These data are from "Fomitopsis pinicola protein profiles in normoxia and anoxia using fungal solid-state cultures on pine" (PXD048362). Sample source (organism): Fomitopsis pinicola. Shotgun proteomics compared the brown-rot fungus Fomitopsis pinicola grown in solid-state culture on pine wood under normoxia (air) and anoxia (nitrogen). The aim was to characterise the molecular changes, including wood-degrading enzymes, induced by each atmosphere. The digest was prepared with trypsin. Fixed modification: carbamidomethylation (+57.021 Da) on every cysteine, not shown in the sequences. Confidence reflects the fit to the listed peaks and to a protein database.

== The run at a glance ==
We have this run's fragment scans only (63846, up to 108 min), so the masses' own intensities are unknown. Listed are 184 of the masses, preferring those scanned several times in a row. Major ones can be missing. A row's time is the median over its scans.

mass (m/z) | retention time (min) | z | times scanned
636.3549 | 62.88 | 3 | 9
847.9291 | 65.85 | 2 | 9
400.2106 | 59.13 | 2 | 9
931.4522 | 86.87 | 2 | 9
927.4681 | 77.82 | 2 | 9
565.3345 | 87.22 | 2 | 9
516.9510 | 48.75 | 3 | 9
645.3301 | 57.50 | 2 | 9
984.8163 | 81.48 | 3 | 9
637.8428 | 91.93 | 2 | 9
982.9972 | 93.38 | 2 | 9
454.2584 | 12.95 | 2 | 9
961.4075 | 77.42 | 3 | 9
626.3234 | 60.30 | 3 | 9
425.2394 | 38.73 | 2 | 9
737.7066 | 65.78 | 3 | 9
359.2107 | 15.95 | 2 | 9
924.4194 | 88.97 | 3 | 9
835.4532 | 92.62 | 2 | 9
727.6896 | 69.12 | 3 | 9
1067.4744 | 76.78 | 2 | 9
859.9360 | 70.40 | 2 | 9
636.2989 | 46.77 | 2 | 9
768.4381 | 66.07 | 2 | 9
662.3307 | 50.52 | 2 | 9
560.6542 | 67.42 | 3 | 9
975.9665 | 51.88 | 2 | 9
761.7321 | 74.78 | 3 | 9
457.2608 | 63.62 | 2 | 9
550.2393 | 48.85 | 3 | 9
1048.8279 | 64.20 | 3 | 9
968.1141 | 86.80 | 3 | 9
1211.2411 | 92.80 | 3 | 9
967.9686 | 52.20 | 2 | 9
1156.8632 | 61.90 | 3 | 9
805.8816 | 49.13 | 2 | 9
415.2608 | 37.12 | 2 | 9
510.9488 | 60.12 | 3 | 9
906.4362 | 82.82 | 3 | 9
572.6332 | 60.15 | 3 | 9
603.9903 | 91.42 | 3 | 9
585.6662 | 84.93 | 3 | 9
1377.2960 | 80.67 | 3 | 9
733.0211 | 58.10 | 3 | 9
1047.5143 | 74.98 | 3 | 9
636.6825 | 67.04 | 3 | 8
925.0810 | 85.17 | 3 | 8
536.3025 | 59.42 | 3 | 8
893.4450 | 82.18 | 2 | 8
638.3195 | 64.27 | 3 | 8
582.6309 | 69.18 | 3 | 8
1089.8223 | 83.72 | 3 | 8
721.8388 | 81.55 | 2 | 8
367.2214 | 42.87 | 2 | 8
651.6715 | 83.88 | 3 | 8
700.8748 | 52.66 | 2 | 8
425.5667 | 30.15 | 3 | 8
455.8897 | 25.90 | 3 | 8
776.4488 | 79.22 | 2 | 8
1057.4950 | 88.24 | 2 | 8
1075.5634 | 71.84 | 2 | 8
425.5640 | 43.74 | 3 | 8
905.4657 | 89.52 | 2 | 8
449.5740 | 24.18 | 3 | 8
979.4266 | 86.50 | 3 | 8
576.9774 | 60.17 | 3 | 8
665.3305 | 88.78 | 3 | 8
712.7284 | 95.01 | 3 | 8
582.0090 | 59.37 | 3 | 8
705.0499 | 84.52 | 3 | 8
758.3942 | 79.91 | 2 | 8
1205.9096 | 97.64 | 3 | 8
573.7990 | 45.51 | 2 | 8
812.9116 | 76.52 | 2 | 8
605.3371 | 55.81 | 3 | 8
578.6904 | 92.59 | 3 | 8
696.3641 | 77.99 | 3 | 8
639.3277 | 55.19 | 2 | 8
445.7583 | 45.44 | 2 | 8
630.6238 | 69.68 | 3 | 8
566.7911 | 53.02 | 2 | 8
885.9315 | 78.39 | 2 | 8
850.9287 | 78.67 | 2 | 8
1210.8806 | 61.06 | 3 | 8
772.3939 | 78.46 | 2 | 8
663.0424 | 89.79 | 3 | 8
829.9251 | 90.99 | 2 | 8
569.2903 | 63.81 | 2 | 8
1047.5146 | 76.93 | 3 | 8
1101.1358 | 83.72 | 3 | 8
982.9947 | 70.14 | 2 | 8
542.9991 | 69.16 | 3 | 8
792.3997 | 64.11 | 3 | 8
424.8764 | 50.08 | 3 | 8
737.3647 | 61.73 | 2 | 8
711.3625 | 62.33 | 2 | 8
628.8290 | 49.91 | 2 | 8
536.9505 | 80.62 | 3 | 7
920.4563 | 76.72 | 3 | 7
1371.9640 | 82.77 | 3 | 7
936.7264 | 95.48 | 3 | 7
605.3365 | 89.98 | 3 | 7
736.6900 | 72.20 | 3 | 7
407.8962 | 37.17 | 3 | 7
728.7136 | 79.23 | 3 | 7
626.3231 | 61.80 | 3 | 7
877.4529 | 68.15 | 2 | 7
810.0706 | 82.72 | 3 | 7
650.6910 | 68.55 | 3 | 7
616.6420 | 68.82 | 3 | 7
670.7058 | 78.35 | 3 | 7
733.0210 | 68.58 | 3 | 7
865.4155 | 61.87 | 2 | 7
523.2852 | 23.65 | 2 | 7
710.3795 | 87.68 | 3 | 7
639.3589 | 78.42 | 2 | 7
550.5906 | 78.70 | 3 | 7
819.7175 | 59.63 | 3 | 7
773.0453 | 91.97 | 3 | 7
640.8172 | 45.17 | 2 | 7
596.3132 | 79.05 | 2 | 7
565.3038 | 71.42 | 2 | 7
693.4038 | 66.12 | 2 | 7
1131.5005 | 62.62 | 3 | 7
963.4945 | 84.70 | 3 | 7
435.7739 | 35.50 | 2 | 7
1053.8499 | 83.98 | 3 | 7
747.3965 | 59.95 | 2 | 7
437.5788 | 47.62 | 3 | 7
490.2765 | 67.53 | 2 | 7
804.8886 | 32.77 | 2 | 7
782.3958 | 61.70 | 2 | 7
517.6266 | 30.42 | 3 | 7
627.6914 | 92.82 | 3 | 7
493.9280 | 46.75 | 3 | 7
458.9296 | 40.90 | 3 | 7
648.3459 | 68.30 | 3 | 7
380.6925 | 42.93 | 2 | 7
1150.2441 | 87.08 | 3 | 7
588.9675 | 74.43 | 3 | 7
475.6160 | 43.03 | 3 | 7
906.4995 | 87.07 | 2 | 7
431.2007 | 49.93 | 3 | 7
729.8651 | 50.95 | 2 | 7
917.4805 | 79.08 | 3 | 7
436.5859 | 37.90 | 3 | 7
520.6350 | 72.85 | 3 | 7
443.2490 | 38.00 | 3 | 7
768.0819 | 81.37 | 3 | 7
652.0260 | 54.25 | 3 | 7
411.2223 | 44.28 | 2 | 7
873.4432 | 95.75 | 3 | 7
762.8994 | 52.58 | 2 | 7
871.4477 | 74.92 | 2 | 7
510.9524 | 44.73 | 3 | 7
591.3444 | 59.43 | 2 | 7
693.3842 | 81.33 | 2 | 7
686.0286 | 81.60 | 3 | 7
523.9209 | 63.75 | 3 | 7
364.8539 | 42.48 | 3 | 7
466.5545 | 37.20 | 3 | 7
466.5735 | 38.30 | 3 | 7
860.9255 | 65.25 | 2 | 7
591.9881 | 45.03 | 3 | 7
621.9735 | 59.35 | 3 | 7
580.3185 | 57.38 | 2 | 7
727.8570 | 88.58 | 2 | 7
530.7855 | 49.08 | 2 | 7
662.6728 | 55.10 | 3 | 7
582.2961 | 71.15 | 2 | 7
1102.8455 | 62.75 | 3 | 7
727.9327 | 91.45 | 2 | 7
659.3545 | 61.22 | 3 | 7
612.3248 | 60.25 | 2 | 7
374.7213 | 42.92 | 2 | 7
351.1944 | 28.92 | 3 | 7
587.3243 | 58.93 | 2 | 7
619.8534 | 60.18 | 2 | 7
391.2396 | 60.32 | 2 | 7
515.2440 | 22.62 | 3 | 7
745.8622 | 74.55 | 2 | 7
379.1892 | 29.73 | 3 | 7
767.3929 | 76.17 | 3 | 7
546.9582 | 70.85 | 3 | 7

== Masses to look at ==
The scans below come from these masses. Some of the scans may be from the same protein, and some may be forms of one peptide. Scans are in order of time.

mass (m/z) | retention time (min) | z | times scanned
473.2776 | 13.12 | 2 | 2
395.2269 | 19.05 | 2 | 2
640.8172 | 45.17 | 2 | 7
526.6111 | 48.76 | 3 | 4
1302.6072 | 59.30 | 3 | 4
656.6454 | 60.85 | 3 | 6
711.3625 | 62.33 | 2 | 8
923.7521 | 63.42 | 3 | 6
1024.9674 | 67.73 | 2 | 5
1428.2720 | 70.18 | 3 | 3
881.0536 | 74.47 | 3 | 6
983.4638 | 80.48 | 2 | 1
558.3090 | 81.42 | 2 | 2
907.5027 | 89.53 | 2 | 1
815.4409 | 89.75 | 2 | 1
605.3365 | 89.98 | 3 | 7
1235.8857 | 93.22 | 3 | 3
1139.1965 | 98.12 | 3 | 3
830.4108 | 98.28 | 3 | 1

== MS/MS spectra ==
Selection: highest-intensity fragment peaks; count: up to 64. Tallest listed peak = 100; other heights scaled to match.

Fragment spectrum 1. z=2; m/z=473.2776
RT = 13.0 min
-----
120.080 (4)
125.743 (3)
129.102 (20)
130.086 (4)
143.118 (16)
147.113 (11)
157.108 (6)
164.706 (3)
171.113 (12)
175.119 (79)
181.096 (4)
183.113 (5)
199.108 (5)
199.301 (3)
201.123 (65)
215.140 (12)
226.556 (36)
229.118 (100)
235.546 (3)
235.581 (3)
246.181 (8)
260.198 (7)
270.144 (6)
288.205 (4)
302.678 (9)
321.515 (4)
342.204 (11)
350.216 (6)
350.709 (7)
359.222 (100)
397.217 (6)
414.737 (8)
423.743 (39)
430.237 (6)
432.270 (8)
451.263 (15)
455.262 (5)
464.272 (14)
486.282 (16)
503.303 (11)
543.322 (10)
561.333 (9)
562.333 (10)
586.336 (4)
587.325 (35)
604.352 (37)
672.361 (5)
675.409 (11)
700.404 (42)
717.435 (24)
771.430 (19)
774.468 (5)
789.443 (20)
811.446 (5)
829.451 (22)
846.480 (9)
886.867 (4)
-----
Call: VELTATRR (0.99)
Protein: Glycoside hydrolase family 92 protein (FOMPIDRAFT_62080, S8F5G2, Fomitopsis schrenkii)
Peak identities: y1-H2O = 157.108, y1 = 175.119, a2 = 201.123, int. LT = 215.140, b2 = 229.118, y5++ = 302.678, b3 = 342.204, y6-H2O++ = 350.216, y6-NH3++ = 350.709, y6++ = 359.222, y7-H2O++ = 414.737, y7++ = 423.743, y3 = 432.270, precursor-H2O++ = 464.272, y4-NH3 = 486.282, y4 = 503.303, y5-H2O = 586.336, y5-NH3 = 587.325, y5 = 604.352, y6-NH3 = 700.404, y6 = 717.435, b7 = 771.430, y7-NH3 = 829.451, y7 = 846.480

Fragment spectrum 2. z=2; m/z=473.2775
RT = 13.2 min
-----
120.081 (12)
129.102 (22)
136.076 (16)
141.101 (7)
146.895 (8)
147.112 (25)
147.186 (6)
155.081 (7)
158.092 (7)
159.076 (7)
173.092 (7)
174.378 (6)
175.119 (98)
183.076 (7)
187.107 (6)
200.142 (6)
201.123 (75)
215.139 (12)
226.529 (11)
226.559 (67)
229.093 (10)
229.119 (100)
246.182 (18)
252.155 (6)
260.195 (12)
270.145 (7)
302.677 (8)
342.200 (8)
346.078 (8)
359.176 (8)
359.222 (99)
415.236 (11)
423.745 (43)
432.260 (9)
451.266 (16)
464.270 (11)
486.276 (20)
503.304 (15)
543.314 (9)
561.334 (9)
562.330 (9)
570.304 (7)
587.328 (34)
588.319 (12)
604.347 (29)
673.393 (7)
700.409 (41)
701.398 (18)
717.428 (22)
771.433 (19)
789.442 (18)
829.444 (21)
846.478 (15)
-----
The same precursor as scan 1 and at about the same time. Recurring here: that scan's y3, y4, y5, y5++, y6, y6++, y7 and y7++.
Call: VELTATRR (0.99)
Protein: Glycoside hydrolase family 92 protein (FOMPIDRAFT_62080, S8F5G2, Fomitopsis schrenkii)
Peak identities: int. TA-H2O = 155.081, y1-NH3 = 158.092, int. TA = 173.092, y1 = 175.119, a2 = 201.123, int. LT = 215.139, b2 = 229.119, y4++ = 252.155, y5++ = 302.677, b3 = 342.200, y6++ = 359.222, y3-NH3 = 415.236, y7++ = 423.745, y3 = 432.260, precursor-H2O++ = 464.270, y4-NH3 = 486.276, y4 = 503.304, y5-NH3 = 587.328, y5 = 604.347, y6-NH3 = 700.409, y6 = 717.428, b7 = 771.433, y7-NH3 = 829.444, y7 = 846.478

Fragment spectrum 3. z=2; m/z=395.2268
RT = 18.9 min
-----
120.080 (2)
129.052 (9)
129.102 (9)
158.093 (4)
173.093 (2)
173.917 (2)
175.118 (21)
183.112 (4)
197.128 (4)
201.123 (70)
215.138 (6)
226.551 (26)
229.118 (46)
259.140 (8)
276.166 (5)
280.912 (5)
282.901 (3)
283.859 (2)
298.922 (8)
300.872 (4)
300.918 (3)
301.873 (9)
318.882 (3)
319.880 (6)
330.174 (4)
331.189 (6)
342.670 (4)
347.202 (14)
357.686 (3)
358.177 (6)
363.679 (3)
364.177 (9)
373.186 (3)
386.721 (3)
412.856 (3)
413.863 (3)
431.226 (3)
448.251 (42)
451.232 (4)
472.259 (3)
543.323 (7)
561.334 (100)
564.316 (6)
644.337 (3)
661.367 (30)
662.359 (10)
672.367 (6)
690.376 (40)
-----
Relative to scan 2, the neutral mass is about 156.10 Da lighter. The peaks in common include that scan's b2 and y1. Shifted by that mass: that scan's y3 to 276.166 (y2 here), y4 to 347.202 (y3 here), y5 to 448.251 (y4 here), y6 to 561.334 (y5 here), y7 to 690.376 (y6 here).
Call: VELTATR (0.98)
Protein: Glycoside hydrolase family 92 protein (FOMPIDRAFT_62080, S8F5G2, Fomitopsis schrenkii)
Peak identities: y1-NH3 = 158.093, int. TA = 173.093, y1 = 175.118, int. LT-H2O = 197.128, a2 = 201.123, int. LT = 215.138, b2 = 229.118, y2-NH3 = 259.140, y2 = 276.166, y3-NH3 = 330.174, y3 = 347.202, y4-NH3 = 431.226, y4 = 448.251, y5-H2O = 543.323, y5 = 561.334, y6-H2O = 672.367, y6 = 690.376

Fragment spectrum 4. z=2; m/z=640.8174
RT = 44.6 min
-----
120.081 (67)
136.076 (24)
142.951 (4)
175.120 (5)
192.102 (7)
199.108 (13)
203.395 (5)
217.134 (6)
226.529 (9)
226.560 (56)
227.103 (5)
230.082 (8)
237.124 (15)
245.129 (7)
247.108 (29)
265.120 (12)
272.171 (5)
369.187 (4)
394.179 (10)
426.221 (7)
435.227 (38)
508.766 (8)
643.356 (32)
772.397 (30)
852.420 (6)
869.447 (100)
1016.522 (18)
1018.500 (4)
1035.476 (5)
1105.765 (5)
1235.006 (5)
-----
Call: YTFPEGTVNPR (0.99)
Protein: Glycoside hydrolase family 92 protein (FOMPIDRAFT_62080, S8F5G2, Fomitopsis schrenkii)
Peak identities: imm(F) = 120.081, imm(Y) = 136.076, y1 = 175.120, int. PE-CO = 199.108, int. FP-CO = 217.134, int. PE = 227.103, a2 = 237.124, int. FP = 245.129, b2-H2O = 247.108, b2 = 265.120, y2 = 272.171, y3-NH3 = 369.187, b3-H2O = 394.179, y8-H2O++ = 426.221, y8++ = 435.227, y9++ = 508.766, y6 = 643.356, y7 = 772.397, y8-NH3 = 852.420, y8 = 869.447, y9 = 1016.522

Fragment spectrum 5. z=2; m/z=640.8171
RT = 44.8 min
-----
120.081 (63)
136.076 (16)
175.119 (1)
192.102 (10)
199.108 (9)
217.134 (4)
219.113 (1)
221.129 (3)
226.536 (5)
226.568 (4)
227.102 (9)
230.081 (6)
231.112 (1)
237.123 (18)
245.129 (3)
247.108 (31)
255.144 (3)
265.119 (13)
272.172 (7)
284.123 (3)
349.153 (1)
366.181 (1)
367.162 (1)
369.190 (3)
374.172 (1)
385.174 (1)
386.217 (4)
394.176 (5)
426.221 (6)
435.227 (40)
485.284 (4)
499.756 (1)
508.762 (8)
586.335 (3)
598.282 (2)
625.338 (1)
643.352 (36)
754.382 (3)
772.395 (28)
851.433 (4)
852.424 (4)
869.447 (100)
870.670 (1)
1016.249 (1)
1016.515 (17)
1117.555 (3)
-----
Same precursor as scan 4 and at about the same time. The peaks in common include scan 4's y1, y2, y6, y7, y8, y8++, y9 and y9++.
Call: YTFPEGTVNPR (0.99)
Protein: Glycoside hydrolase family 92 protein (FOMPIDRAFT_62080, S8F5G2, Fomitopsis schrenkii)
Peak identities: imm(F) = 120.081, imm(Y) = 136.076, y1 = 175.119, int. PE-CO = 199.108, int. FP-CO = 217.134, int. PE = 227.102, a2 = 237.123, int. FP = 245.129, b2-H2O = 247.108, y2-NH3 = 255.144, b2 = 265.119, y2 = 272.172, int. PEG = 284.123, y3-NH3 = 369.190, int. FPE = 374.172, int. PEGT = 385.174, y3 = 386.217, b3-H2O = 394.176, y8-H2O++ = 426.221, y8++ = 435.227, y4 = 485.284, y9-H2O++ = 499.756, y9++ = 508.762, y5 = 586.335, int. PEGTVN = 598.282, y6-H2O = 625.338, y6 = 643.352, y7-H2O = 754.382, y7 = 772.395, y8-H2O = 851.433, y8-NH3 = 852.424, y8 = 869.447, y9 = 1016.515, y10 = 1117.555

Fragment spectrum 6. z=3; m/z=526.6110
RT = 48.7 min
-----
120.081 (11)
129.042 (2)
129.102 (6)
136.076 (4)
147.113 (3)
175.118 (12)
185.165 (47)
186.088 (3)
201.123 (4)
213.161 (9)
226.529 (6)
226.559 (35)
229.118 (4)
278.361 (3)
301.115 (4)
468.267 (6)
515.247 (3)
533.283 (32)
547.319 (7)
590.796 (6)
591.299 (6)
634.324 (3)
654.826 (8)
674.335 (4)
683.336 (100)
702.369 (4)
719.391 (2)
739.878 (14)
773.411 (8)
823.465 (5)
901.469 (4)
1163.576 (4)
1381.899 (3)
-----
Call: VIGGADFQASFGPRR (0.99)
Protein: Glycoside hydrolase family 92 protein (FOMPIDRAFT_62080, S8F5G2, Fomitopsis schrenkii)
Peak identities: imm(F) = 120.081, y1 = 175.118, a2 = 185.165, int. GGA = 186.088, b2 = 213.161, int. GGAD = 301.115, y4-NH3 = 468.267, y9++ = 533.283, y10++ = 590.796, y10++ iso1 = 591.299, y12++ = 654.826, y13-H2O++ = 674.335, y13++ = 683.336, y6 = 719.391, y14++ = 739.878, y7-NH3 = 773.411, y8-NH3 = 901.469

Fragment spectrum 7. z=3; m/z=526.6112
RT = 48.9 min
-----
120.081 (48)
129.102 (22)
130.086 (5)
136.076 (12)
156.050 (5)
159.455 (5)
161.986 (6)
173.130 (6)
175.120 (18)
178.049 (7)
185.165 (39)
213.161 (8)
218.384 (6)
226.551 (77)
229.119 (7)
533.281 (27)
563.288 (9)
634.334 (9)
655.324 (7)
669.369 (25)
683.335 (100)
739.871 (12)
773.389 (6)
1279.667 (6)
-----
Same precursor as scan 6 and at about the same time. Shared peaks include scan 6's b2, y1, y9++, y13++ and y14++.
Call: VIGGADFQASFGPRR (0.90)
Protein: Glycoside hydrolase family 92 protein (FOMPIDRAFT_62080, S8F5G2, Fomitopsis schrenkii)
Peak identities: imm(F) = 120.081, y1 = 175.120, a2 = 185.165, b2 = 213.161, y9++ = 533.281, y13++ = 683.335, y14++ = 739.871

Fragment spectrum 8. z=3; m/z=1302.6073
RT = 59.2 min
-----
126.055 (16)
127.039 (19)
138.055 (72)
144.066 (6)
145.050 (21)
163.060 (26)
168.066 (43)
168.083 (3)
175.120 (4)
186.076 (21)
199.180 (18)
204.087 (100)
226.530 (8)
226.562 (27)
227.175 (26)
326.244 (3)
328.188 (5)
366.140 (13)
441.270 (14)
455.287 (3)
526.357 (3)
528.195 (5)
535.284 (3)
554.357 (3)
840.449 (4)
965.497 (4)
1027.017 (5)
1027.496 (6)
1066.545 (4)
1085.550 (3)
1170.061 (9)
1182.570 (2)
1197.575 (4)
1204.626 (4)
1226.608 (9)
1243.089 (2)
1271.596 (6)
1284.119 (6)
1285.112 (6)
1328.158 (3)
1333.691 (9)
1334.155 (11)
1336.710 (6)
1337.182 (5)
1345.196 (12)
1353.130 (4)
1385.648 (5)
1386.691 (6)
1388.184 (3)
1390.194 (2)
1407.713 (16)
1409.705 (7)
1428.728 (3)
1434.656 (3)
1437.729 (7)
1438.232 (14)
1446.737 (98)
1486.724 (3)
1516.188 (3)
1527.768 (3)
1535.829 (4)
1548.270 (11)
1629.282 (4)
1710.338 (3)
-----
Call: ILVDIGNDGGQSSTKPIMTLN(HexNAc2Hex5)STTAR (0.90)
Protein: Glycoside hydrolase family 92 protein (FOMPIDRAFT_62080, S8F5G2, Fomitopsis schrenkii)
Peak identities: HexNAc fragment = 138.055, HexNAc fragment = 144.066, HexNAc-2H2O = 168.066, y1 = 175.120, HexNAc-H2O = 186.076, a2 = 199.180, HexNAc = 204.087, b2 = 227.175, b3 = 326.244, int. LVD = 328.188, HexHexNAc = 366.140, b4 = 441.270, a5 = 526.357, Hex2HexNAc = 528.195, y5 = 535.284, b5 = 554.357, b8 = 840.449, y23++ = 1182.570, y11 = 1204.626, Y0++ = 1345.196, Y1++ = 1446.737, Y2++ = 1548.270, Y3++ = 1629.282, Y4++ = 1710.338

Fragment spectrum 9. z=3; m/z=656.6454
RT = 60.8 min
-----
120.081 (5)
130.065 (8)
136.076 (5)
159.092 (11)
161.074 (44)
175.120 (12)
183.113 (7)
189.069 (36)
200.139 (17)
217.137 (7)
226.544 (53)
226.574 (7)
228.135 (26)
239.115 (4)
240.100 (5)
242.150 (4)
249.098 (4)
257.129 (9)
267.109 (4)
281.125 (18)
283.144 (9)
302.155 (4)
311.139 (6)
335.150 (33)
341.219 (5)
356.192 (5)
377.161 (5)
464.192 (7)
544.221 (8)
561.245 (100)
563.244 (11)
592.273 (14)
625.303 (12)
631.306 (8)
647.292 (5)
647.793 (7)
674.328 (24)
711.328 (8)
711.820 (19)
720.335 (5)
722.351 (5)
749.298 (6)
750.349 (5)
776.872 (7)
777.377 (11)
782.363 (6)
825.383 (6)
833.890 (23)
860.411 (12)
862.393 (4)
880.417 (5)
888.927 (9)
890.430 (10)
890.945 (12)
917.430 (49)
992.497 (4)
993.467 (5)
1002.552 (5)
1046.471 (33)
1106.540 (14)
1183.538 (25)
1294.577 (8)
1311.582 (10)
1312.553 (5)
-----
Call: GMINIQQHEGWLPECR (0.99)
Protein: Glycoside hydrolase family 92 protein (FOMPIDRAFT_62080, S8F5G2, Fomitopsis schrenkii)
Peak identities: imm(W) = 159.092, a2 = 161.074, y1 = 175.120, b2 = 189.069, int. IN-CO = 200.139, int. IN = 228.135, int. HE-CO = 239.115, int. IQ = 242.150, int. HE-H2O = 249.098, int. HE = 267.109, y4++ = 281.125, b3 = 302.155, y2 = 335.150, int. INI = 341.219, int. NIQ = 356.192, y3 = 464.192, y4-NH3 = 544.221, y4 = 561.245, y9++ = 592.273, y10-H2O++ = 647.292, b11++ = 647.793, y5 = 674.328, y11-H2O++ = 711.328, y11-NH3++ = 711.820, y11++ = 720.335, y12++ = 776.872, y12++ iso1 = 777.377, y13-NH3++ = 825.383, y13++ = 833.890, y6 = 860.411, y14++ = 890.430, y7 = 917.430, y8 = 1046.471, y9 = 1183.538, b11 = 1294.577, y10 = 1311.582

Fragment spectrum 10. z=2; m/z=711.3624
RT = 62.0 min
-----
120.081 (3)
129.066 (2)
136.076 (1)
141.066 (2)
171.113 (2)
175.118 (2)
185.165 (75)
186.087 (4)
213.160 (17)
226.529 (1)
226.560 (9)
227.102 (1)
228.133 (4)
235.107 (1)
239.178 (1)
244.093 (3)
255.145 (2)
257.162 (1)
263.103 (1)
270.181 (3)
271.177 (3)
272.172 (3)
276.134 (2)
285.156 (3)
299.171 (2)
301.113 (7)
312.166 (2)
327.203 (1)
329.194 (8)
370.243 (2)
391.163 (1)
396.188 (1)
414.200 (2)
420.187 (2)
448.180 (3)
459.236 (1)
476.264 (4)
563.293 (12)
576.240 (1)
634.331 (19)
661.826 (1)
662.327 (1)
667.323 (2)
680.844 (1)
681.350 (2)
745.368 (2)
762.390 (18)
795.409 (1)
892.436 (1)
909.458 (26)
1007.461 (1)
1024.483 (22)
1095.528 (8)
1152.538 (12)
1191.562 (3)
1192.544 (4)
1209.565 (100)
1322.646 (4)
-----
Compared with scan 6, the neutral mass is about 156.10 Da lighter. Shared peaks include scan 6's b2 and y1. Moved by the same mass, divided by the ion's charge: scan 6's y6 to 563.293 (y5 here), y14++ to 661.826 (y13++ here).
Call: VIGGADFQASFGPR (0.99)
Protein: Glycoside hydrolase family 92 protein (FOMPIDRAFT_62080, S8F5G2, Fomitopsis schrenkii)
Peak identities: imm(F) = 120.081, int. GA = 129.066, int. IG = 171.113, y1 = 175.118, a2 = 185.165, int. GGA = 186.087, b2 = 213.160, int. IGG = 228.133, int. SF = 235.107, int. GAD = 244.093, y2-NH3 = 255.145, int. DF = 263.103, b3 = 270.181, y2 = 272.172, int. FQ = 276.134, int. IGGA = 299.171, int. GGAD = 301.113, y3-NH3 = 312.166, b4 = 327.203, y3 = 329.194, int. DFQ = 391.163, y4-NH3 = 459.236, y4 = 476.264, y5 = 563.293, y6 = 634.331, y13++ = 661.826, y13++ iso1 = 662.327, y7-NH3 = 745.368, y7 = 762.390, y8-NH3 = 892.436, y8 = 909.458, y9-NH3 = 1007.461, y9 = 1024.483, y10 = 1095.528, y11 = 1152.538, y12-H2O = 1191.562, y12-NH3 = 1192.544, y12 = 1209.565, y13 = 1322.646

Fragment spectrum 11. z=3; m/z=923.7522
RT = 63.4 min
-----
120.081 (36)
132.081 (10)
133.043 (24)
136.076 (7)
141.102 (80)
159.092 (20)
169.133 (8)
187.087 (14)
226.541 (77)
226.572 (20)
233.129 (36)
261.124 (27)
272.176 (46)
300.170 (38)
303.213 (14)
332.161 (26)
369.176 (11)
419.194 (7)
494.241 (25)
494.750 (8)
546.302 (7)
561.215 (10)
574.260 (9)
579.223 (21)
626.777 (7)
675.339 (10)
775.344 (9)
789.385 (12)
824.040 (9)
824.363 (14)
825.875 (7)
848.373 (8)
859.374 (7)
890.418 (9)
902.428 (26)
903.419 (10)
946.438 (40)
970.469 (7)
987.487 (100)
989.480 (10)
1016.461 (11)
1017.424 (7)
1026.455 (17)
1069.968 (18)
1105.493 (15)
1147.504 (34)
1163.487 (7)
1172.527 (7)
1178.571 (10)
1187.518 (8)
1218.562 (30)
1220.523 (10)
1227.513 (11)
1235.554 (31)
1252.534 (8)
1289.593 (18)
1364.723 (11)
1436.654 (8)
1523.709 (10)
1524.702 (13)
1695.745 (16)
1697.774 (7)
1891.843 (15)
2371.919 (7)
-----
Call: IWPYASCPVGDSFAACPTNENERK (0.99)
Protein: Glycoside hydrolase family 92 protein (FOMPIDRAFT_62080, S8F5G2, Fomitopsis schrenkii)
Peak identities: imm(F) = 120.081, imm(C(cam)) = 133.043, imm(Y) = 136.076, imm(W) = 159.092, int. PY-CO = 233.129, int. PY = 261.124, a2 = 272.176, b2 = 300.170, y2 = 303.213, int. PYA = 332.161, int. PVGD = 369.176, int. PYAS = 419.194, y8++ = 494.241, y4 = 546.302, y9++ = 574.260, int. PYASC = 579.223, y5 = 675.339, y6 = 789.385, y15++ = 848.373, y7 = 890.418, y17++ = 946.438, y8-NH3 = 970.469, y8 = 987.487, y18-H2O++ = 1017.424, y18++ = 1026.455, y19++ = 1069.968, y20++ = 1105.493, y9 = 1147.504, y10 = 1218.562, y22++ = 1235.554, y11 = 1289.593, y12 = 1436.654, y13 = 1523.709, y13 iso1 = 1524.702, y15 = 1695.745, y17 = 1891.843

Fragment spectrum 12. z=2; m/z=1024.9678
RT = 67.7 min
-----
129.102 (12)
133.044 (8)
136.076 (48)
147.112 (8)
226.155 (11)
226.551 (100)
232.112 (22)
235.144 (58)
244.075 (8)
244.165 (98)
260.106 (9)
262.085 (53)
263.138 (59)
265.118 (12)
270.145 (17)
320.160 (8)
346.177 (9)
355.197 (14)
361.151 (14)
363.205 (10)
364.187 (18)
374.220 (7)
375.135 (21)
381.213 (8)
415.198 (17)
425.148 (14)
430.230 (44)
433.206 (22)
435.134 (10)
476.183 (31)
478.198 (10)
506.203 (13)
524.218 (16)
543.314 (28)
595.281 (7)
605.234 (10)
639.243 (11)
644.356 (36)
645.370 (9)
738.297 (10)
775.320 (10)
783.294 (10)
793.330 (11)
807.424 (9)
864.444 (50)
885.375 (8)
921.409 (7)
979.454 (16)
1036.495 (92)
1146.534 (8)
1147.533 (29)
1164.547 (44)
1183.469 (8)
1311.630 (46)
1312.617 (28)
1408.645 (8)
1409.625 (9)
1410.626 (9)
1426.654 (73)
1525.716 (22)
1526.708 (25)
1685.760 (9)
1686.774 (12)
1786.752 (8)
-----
Call: not identified

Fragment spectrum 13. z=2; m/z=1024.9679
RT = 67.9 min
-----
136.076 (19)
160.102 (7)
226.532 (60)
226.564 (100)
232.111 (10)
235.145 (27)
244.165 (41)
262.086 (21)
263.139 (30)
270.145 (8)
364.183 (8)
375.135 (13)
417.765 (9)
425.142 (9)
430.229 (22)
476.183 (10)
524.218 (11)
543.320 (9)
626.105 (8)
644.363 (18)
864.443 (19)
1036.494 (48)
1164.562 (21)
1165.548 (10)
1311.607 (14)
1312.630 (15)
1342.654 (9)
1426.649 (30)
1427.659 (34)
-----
Call: no reliable match

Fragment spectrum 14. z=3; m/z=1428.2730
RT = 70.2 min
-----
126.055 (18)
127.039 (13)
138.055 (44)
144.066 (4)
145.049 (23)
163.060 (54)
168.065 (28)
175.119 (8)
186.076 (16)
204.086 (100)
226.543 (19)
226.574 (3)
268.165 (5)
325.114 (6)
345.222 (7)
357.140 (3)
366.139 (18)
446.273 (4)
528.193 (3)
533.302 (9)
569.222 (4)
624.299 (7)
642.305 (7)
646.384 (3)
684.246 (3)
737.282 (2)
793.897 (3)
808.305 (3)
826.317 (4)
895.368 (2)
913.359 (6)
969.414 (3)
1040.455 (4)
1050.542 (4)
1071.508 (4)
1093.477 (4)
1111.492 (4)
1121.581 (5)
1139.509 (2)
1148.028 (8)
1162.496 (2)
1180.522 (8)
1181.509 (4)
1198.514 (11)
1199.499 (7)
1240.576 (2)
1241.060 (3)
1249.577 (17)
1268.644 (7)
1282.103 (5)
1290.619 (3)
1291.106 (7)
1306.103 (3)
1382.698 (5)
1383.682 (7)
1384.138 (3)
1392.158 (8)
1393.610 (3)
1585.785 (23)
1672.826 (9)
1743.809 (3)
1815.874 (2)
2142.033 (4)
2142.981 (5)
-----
Call: ATLPDGSPDDAASPGYFASN(HexNAc2Hex8)LSTGIR (0.90)
Protein: Glycoside hydrolase family 92 protein (FOMPIDRAFT_62080, S8F5G2, Fomitopsis schrenkii)
Peak identities: HexNAc fragment = 138.055, HexNAc fragment = 144.066, HexNAc-2H2O = 168.065, y1 = 175.119, HexNAc-H2O = 186.076, HexNAc = 204.086, b3-H2O = 268.165, y3 = 345.222, int. PDGS = 357.140, HexHexNAc = 366.139, y4 = 446.273, Hex2HexNAc = 528.193, y5 = 533.302, int. PDGSPD = 569.222, b7-H2O = 624.299, b7 = 642.305, y6 = 646.384, b10 = 969.414, b11 = 1040.455, b12-H2O = 1093.477, b12 = 1111.492, y23-NH3++ = 1139.509, y23++ = 1148.028, b13-H2O = 1180.522, b13 = 1198.514, y12-NH3 = 1268.644, Y0++ = 1290.619, y13 = 1382.698, Y1++ = 1392.158

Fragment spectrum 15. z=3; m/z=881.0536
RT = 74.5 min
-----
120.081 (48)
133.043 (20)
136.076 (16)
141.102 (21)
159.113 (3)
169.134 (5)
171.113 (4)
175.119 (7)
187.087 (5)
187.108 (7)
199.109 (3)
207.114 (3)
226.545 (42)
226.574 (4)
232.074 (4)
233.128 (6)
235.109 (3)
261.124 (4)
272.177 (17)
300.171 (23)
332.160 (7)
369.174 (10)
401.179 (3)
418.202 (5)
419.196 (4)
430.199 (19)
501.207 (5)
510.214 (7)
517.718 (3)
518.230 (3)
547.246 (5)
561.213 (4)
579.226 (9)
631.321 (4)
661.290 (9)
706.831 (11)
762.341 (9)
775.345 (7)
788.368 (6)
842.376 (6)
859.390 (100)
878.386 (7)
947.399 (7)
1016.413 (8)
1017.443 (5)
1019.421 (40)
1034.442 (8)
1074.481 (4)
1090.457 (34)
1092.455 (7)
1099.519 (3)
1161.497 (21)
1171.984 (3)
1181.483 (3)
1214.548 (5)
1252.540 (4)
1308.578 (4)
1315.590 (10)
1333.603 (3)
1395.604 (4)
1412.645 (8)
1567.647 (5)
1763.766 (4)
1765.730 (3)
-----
Relative to scan 11, this peptide measures about 128.10 Da lighter. The peaks in common include scan 11's b2. Shifted by that mass: scan 11's y2 to 175.119 (y1 here), y4 to 418.202 (y3 here), y5 to 547.246 (y4 here), y6 to 661.290 (y5 here), y8 to 859.390 (y7 here).
Call: IWPYASCPVGDSFAACPTNENER (0.99)
Protein: Glycoside hydrolase family 92 protein (FOMPIDRAFT_62080, S8F5G2, Fomitopsis schrenkii)
Peak identities: imm(F) = 120.081, imm(C(cam)) = 133.043, imm(Y) = 136.076, int. PT-CO = 171.113, y1 = 175.119, int. PT = 199.109, int. YA-CO = 207.114, int. AC = 232.074, int. PY-CO = 233.128, int. YA = 235.109, int. PY = 261.124, a2 = 272.177, b2 = 300.171, int. PYA = 332.160, int. PVGD = 369.174, y3-NH3 = 401.179, y3 = 418.202, int. PYAS = 419.196, y7++ = 430.199, y8-H2O++ = 501.207, y8++ = 510.214, y4 = 547.246, int. PYASC = 579.226, b5 = 631.321, y5 = 661.290, y6 = 762.341, y7 = 859.390, b7 = 878.386, y8 = 1019.421, y9 = 1090.457, y10 = 1161.497, y12 = 1395.604, y14 = 1567.647, y16 = 1763.766

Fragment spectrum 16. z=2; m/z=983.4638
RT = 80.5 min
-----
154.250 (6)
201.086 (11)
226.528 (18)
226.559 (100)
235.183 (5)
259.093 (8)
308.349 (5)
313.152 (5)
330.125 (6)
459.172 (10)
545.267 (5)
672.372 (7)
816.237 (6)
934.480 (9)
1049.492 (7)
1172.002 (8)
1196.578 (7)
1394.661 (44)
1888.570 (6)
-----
Call: AEEEIPTFDFDGVQAAAR (0.90)
Protein: Glycoside hydrolase family 92 protein (FOMPIDRAFT_62080, S8F5G2, Fomitopsis schrenkii)
Peak identities: b2 = 201.086, b3 = 330.125, b4 = 459.172, y7 = 672.372, y9 = 934.480, y10 = 1049.492, y11 = 1196.578, y13 = 1394.661

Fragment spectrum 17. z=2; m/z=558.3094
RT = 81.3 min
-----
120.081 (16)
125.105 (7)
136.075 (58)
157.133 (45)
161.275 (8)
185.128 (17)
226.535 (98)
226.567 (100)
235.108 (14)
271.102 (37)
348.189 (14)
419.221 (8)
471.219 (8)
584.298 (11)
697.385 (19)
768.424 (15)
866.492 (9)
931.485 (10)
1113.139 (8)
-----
Call: ALYALLSLHD (0.99)
Protein: Glycoside hydrolase family 92 protein (FOMPIDRAFT_62080, S8F5G2, Fomitopsis schrenkii)
Peak identities: imm(Y) = 136.075, a2 = 157.133, b2 = 185.128, int. YA = 235.108, y2 = 271.102, b3 = 348.189, b4 = 419.221, y4 = 471.219, y5 = 584.298, y6 = 697.385, y7 = 768.424, y8 = 931.485

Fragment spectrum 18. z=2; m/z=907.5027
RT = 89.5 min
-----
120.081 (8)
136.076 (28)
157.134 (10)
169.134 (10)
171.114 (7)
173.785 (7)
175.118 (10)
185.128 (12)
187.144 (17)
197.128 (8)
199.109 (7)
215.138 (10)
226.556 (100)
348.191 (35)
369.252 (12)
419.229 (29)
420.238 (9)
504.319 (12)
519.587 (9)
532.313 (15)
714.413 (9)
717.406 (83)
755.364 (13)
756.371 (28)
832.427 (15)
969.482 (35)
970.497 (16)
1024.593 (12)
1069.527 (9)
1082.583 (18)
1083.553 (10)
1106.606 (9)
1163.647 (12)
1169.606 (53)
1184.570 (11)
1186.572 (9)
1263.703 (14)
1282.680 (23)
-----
Compared with scan 17, the neutral mass is about 698.39 Da heavier. The peaks in common include scan 17's b2, b3 and b4. Shifted by that mass: scan 17's y2 to 969.482 (y8 here), y4 to 1169.606 (y10 here), y5 to 1282.680 (y11 here).
Call: ALYALLSLHDPLNFAR (0.99)
Protein: Glycoside hydrolase family 92 protein (FOMPIDRAFT_62080, S8F5G2, Fomitopsis schrenkii)
Peak identities: imm(F) = 120.081, imm(Y) = 136.076, a2 = 157.134, y1 = 175.118, b2 = 185.128, b3 = 348.191, b4 = 419.229, a5 = 504.319, b5 = 532.313, b7-H2O = 714.413, y6 = 717.406, y7 = 832.427, y8 = 969.482, y9 = 1082.583, y10 = 1169.606, y11 = 1282.680

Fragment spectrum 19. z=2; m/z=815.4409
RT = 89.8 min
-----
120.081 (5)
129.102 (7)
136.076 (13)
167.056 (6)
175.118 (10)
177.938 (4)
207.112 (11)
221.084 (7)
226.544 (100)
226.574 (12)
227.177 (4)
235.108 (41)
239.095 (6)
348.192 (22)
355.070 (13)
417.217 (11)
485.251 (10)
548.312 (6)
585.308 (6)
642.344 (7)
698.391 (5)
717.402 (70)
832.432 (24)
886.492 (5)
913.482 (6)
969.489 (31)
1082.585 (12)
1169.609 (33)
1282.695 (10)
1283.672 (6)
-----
Relative to scan 18, this peptide measures about 184.12 Da lighter. The peaks in common include scan 18's y1, y6, y7, y8, y9, y10 and y11. Moved by the same mass: scan 18's b4 to 235.108 (b2 here), b5 to 348.192 (b3 here).
Call: YALLSLHDPLNFAR (0.99)
Protein: Glycoside hydrolase family 92 protein (FOMPIDRAFT_62080, S8F5G2, Fomitopsis schrenkii)
Peak identities: imm(F) = 120.081, imm(Y) = 136.076, y1 = 175.118, a2 = 207.112, int. LL = 227.177, b2 = 235.108, b3 = 348.192, y8++ = 485.251, b5 = 548.312, y10++ = 585.308, y12++ = 698.391, y6 = 717.402, y7 = 832.432, b8 = 913.482, y8 = 969.489, y9 = 1082.585, y10 = 1169.609, y11 = 1282.695

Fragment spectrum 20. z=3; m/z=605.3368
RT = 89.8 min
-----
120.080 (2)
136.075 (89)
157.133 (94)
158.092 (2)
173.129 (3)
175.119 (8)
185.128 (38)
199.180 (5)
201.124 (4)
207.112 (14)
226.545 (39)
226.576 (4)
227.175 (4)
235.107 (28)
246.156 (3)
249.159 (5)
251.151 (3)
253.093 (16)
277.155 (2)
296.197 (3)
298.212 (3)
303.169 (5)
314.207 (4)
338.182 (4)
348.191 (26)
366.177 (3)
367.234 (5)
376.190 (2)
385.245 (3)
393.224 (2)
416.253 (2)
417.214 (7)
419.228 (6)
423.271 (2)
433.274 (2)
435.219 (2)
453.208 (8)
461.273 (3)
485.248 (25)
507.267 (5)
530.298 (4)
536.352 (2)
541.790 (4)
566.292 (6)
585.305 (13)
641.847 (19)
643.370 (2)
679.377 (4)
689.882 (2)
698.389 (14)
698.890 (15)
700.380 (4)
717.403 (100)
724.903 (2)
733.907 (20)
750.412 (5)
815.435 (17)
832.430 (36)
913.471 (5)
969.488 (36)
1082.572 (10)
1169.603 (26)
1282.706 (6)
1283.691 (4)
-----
Same neutral mass as scan 18, at another charge and at about the same time. Recurring here: scan 18's b3, b4, y1, y6, y7, y8, y9 and y10.
Call: ALYALLSLHDPLNFAR (0.99)
Protein: Glycoside hydrolase family 92 protein (FOMPIDRAFT_62080, S8F5G2, Fomitopsis schrenkii)
Peak identities: imm(F) = 120.080, imm(Y) = 136.075, a2 = 157.133, y1-NH3 = 158.092, int. LS-CO = 173.129, y1 = 175.119, b2 = 185.128, int. LL-CO = 199.180, int. LS = 201.124, int. YA-CO = 207.112, int. LL = 227.175, int. YA = 235.107, y2 = 246.156, int. LY-CO = 249.159, int. LH = 251.151, int. HD = 253.093, int. LY = 277.155, int. LLS-H2O = 296.197, int. ALL = 298.212, int. LLS = 314.207, int. SLH = 338.182, b3 = 348.191, int. LHD = 366.177, int. ALLS = 385.245, y3 = 393.224, b4 = 419.228, int. SLHD = 453.208, int. LYAL = 461.273, y8++ = 485.248, y4 = 507.267, y9++ = 541.790, y10++ = 585.305, y11++ = 641.847, y12-NH3++ = 689.882, y12++ = 698.389, y12++ iso1 = 698.890, y6-NH3 = 700.380, y6 = 717.403, y13-H2O++ = 724.903, y13++ = 733.907, y14++ = 815.435, y7 = 832.430, y8 = 969.488, y9 = 1082.572, y10 = 1169.603

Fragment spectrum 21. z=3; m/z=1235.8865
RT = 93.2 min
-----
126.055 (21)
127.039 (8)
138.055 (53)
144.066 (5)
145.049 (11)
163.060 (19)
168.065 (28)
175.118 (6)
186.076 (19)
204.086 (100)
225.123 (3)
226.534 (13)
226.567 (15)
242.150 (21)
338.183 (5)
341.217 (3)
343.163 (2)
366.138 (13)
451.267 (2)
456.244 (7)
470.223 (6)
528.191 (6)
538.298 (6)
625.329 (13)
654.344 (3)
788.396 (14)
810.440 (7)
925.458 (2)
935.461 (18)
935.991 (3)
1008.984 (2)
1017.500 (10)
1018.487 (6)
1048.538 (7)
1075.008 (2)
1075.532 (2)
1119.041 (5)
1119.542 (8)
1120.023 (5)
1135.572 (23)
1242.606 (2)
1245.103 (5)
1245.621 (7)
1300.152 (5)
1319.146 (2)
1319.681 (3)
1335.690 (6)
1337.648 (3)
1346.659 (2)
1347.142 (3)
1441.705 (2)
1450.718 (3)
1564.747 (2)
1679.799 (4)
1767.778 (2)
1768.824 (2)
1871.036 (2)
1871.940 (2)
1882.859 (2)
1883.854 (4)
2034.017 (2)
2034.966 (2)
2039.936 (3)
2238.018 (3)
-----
Call: IQVDPTGVDN(HexNAc2Hex5)DTVSLFYSSLYR (0.90)
Protein: Glycoside hydrolase family 92 protein (FOMPIDRAFT_62080, S8F5G2, Fomitopsis schrenkii)
Peak identities: HexNAc fragment = 138.055, HexNAc fragment = 144.066, HexNAc-2H2O = 168.065, y1 = 175.118, HexNAc-H2O = 186.076, HexNAc = 204.086, b2-NH3 = 225.123, b2 = 242.150, y2 = 338.183, b3 = 341.217, int. QVD = 343.163, HexHexNAc = 366.138, y3 = 451.267, b4 = 456.244, int. PTGVD = 470.223, Hex2HexNAc = 528.191, y4 = 538.298, y5 = 625.329, b6 = 654.344, y6 = 788.396, b8 = 810.440, b9 = 925.458, y7 = 935.461, y18-NH3++ = 1008.984, y18++ = 1017.500, y8 = 1048.538, y19++ = 1075.008, y9 = 1135.572, Y0++ = 1245.103, y11 = 1335.690, Y1++ = 1346.659, b14 = 1441.705, y12 = 1450.718, y13 = 1564.747, y14 = 1679.799

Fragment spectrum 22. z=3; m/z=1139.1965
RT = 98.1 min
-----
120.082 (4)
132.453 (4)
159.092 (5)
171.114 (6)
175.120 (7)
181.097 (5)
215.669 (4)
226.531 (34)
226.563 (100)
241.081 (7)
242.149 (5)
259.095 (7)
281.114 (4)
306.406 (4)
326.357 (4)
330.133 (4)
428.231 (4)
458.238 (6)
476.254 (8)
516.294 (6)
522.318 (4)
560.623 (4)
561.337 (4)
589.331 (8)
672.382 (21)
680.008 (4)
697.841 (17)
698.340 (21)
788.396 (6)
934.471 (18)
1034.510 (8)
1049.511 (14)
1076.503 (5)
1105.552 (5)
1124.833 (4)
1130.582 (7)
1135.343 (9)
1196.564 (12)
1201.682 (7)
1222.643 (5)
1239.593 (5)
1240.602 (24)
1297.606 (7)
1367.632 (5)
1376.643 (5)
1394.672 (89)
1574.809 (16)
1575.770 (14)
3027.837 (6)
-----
Compared with scan 16, this peptide measures about 1449.65 Da heavier. Recurring here: scan 16's y7, y9, y10, y11 and y13.
Call: AGISFISTEQACANAEEEIPTFDFDGVQAAAR (0.90)
Protein: Glycoside hydrolase family 92 protein (FOMPIDRAFT_62080, S8F5G2, Fomitopsis schrenkii)
Peak identities: imm(F) = 120.082, int. GI = 171.114, y1 = 175.120, int. EE-H2O = 241.081, b3 = 242.149, int. EE = 259.095, b5-H2O = 458.238, b5 = 476.254, y5 = 516.294, a6 = 561.337, b6 = 589.331, y7 = 672.382, y13++ = 697.841, y13++ iso1 = 698.340, y9 = 934.471, b10 = 1034.510, y10 = 1049.511, b11 = 1105.552, y11 = 1196.564, y12 = 1297.606, y13-H2O = 1376.643, y13 = 1394.672

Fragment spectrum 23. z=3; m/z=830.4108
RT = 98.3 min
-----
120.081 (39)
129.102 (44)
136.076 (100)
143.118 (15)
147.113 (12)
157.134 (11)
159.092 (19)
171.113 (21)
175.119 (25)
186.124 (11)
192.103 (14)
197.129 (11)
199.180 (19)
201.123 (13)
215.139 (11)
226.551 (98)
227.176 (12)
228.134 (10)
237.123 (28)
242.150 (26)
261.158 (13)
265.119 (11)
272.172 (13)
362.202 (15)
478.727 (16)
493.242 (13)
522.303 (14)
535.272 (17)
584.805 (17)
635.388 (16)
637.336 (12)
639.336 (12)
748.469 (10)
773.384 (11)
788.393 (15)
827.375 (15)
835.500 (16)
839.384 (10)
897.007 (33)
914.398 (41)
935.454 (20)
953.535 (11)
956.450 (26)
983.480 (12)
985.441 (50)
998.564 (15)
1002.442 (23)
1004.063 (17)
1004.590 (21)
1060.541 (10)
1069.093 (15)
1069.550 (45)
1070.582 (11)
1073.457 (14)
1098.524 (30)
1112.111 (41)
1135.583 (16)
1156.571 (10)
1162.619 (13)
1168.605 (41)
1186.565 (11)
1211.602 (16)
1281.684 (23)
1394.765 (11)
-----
Call: IQVDPTGVDNDTVSLFYSSLYR (0.60) or none of these (0.40)
Protein: Glycoside hydrolase family 92 protein (FOMPIDRAFT_62080, S8F5G2, Fomitopsis schrenkii), if the peptide is right
Peak identities: imm(F) = 120.081, imm(Y) = 136.076, y1 = 175.119, b2 = 242.150, y6 = 788.393, y7 = 935.454, y9 = 1135.583

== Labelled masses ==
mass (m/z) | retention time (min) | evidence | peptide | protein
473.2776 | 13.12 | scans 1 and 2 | VELTATRR | Glycoside hydrolase family 92 protein (S8F5G2)
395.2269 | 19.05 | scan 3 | VELTATR | Glycoside hydrolase family 92 protein (S8F5G2)
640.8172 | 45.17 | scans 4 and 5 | YTFPEGTVNPR | Glycoside hydrolase family 92 protein (S8F5G2)
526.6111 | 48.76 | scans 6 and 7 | VIGGADFQASFGPRR | Glycoside hydrolase family 92 protein (S8F5G2)
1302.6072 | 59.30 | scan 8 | ILVDIGNDGGQSSTKPIMTLN(HexNAc2Hex5)STTAR | Glycoside hydrolase family 92 protein (S8F5G2)
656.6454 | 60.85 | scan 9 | GMINIQQHEGWLPECR | Glycoside hydrolase family 92 protein (S8F5G2)
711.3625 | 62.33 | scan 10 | VIGGADFQASFGPR | Glycoside hydrolase family 92 protein (S8F5G2)
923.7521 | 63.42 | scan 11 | IWPYASCPVGDSFAACPTNENERK | Glycoside hydrolase family 92 protein (S8F5G2)
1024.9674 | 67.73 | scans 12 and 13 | no label | -
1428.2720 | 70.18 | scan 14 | ATLPDGSPDDAASPGYFASN(HexNAc2Hex8)LSTGIR | Glycoside hydrolase family 92 protein (S8F5G2)
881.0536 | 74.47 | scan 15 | IWPYASCPVGDSFAACPTNENER | Glycoside hydrolase family 92 protein (S8F5G2)
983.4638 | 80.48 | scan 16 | AEEEIPTFDFDGVQAAAR | Glycoside hydrolase family 92 protein (S8F5G2)
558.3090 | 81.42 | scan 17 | ALYALLSLHD | Glycoside hydrolase family 92 protein (S8F5G2)
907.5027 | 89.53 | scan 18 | ALYALLSLHDPLNFAR | Glycoside hydrolase family 92 protein (S8F5G2)
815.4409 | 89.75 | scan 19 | YALLSLHDPLNFAR | Glycoside hydrolase family 92 protein (S8F5G2)
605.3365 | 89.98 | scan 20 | ALYALLSLHDPLNFAR | Glycoside hydrolase family 92 protein (S8F5G2)
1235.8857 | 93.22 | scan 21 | IQVDPTGVDN(HexNAc2Hex5)DTVSLFYSSLYR | Glycoside hydrolase family 92 protein (S8F5G2)
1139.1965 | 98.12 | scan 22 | AGISFISTEQACANAEEEIPTFDFDGVQAAAR | Glycoside hydrolase family 92 protein (S8F5G2)
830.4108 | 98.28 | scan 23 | IQVDPTGVDNDTVSLFYSSLYR (uncertain) | Glycoside hydrolase family 92 protein (S8F5G2), if the peptide is right

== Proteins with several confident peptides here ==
- Scans 1, 2, 3, 4, 5, 6, 7, 8, 9, 10, 11, 14, 15, 16, 17, 18, 19, 20, 21 and 22: 16 peptides of Glycoside hydrolase family 92 protein (FOMPIDRAFT_62080, S8F5G2, Fomitopsis schrenkii). These scans cover residues 86-109, 113-146, 152-203, 273-304, 314-335, 369-384 and 388-403 of its 797 residues. Scan 23 may belong here too.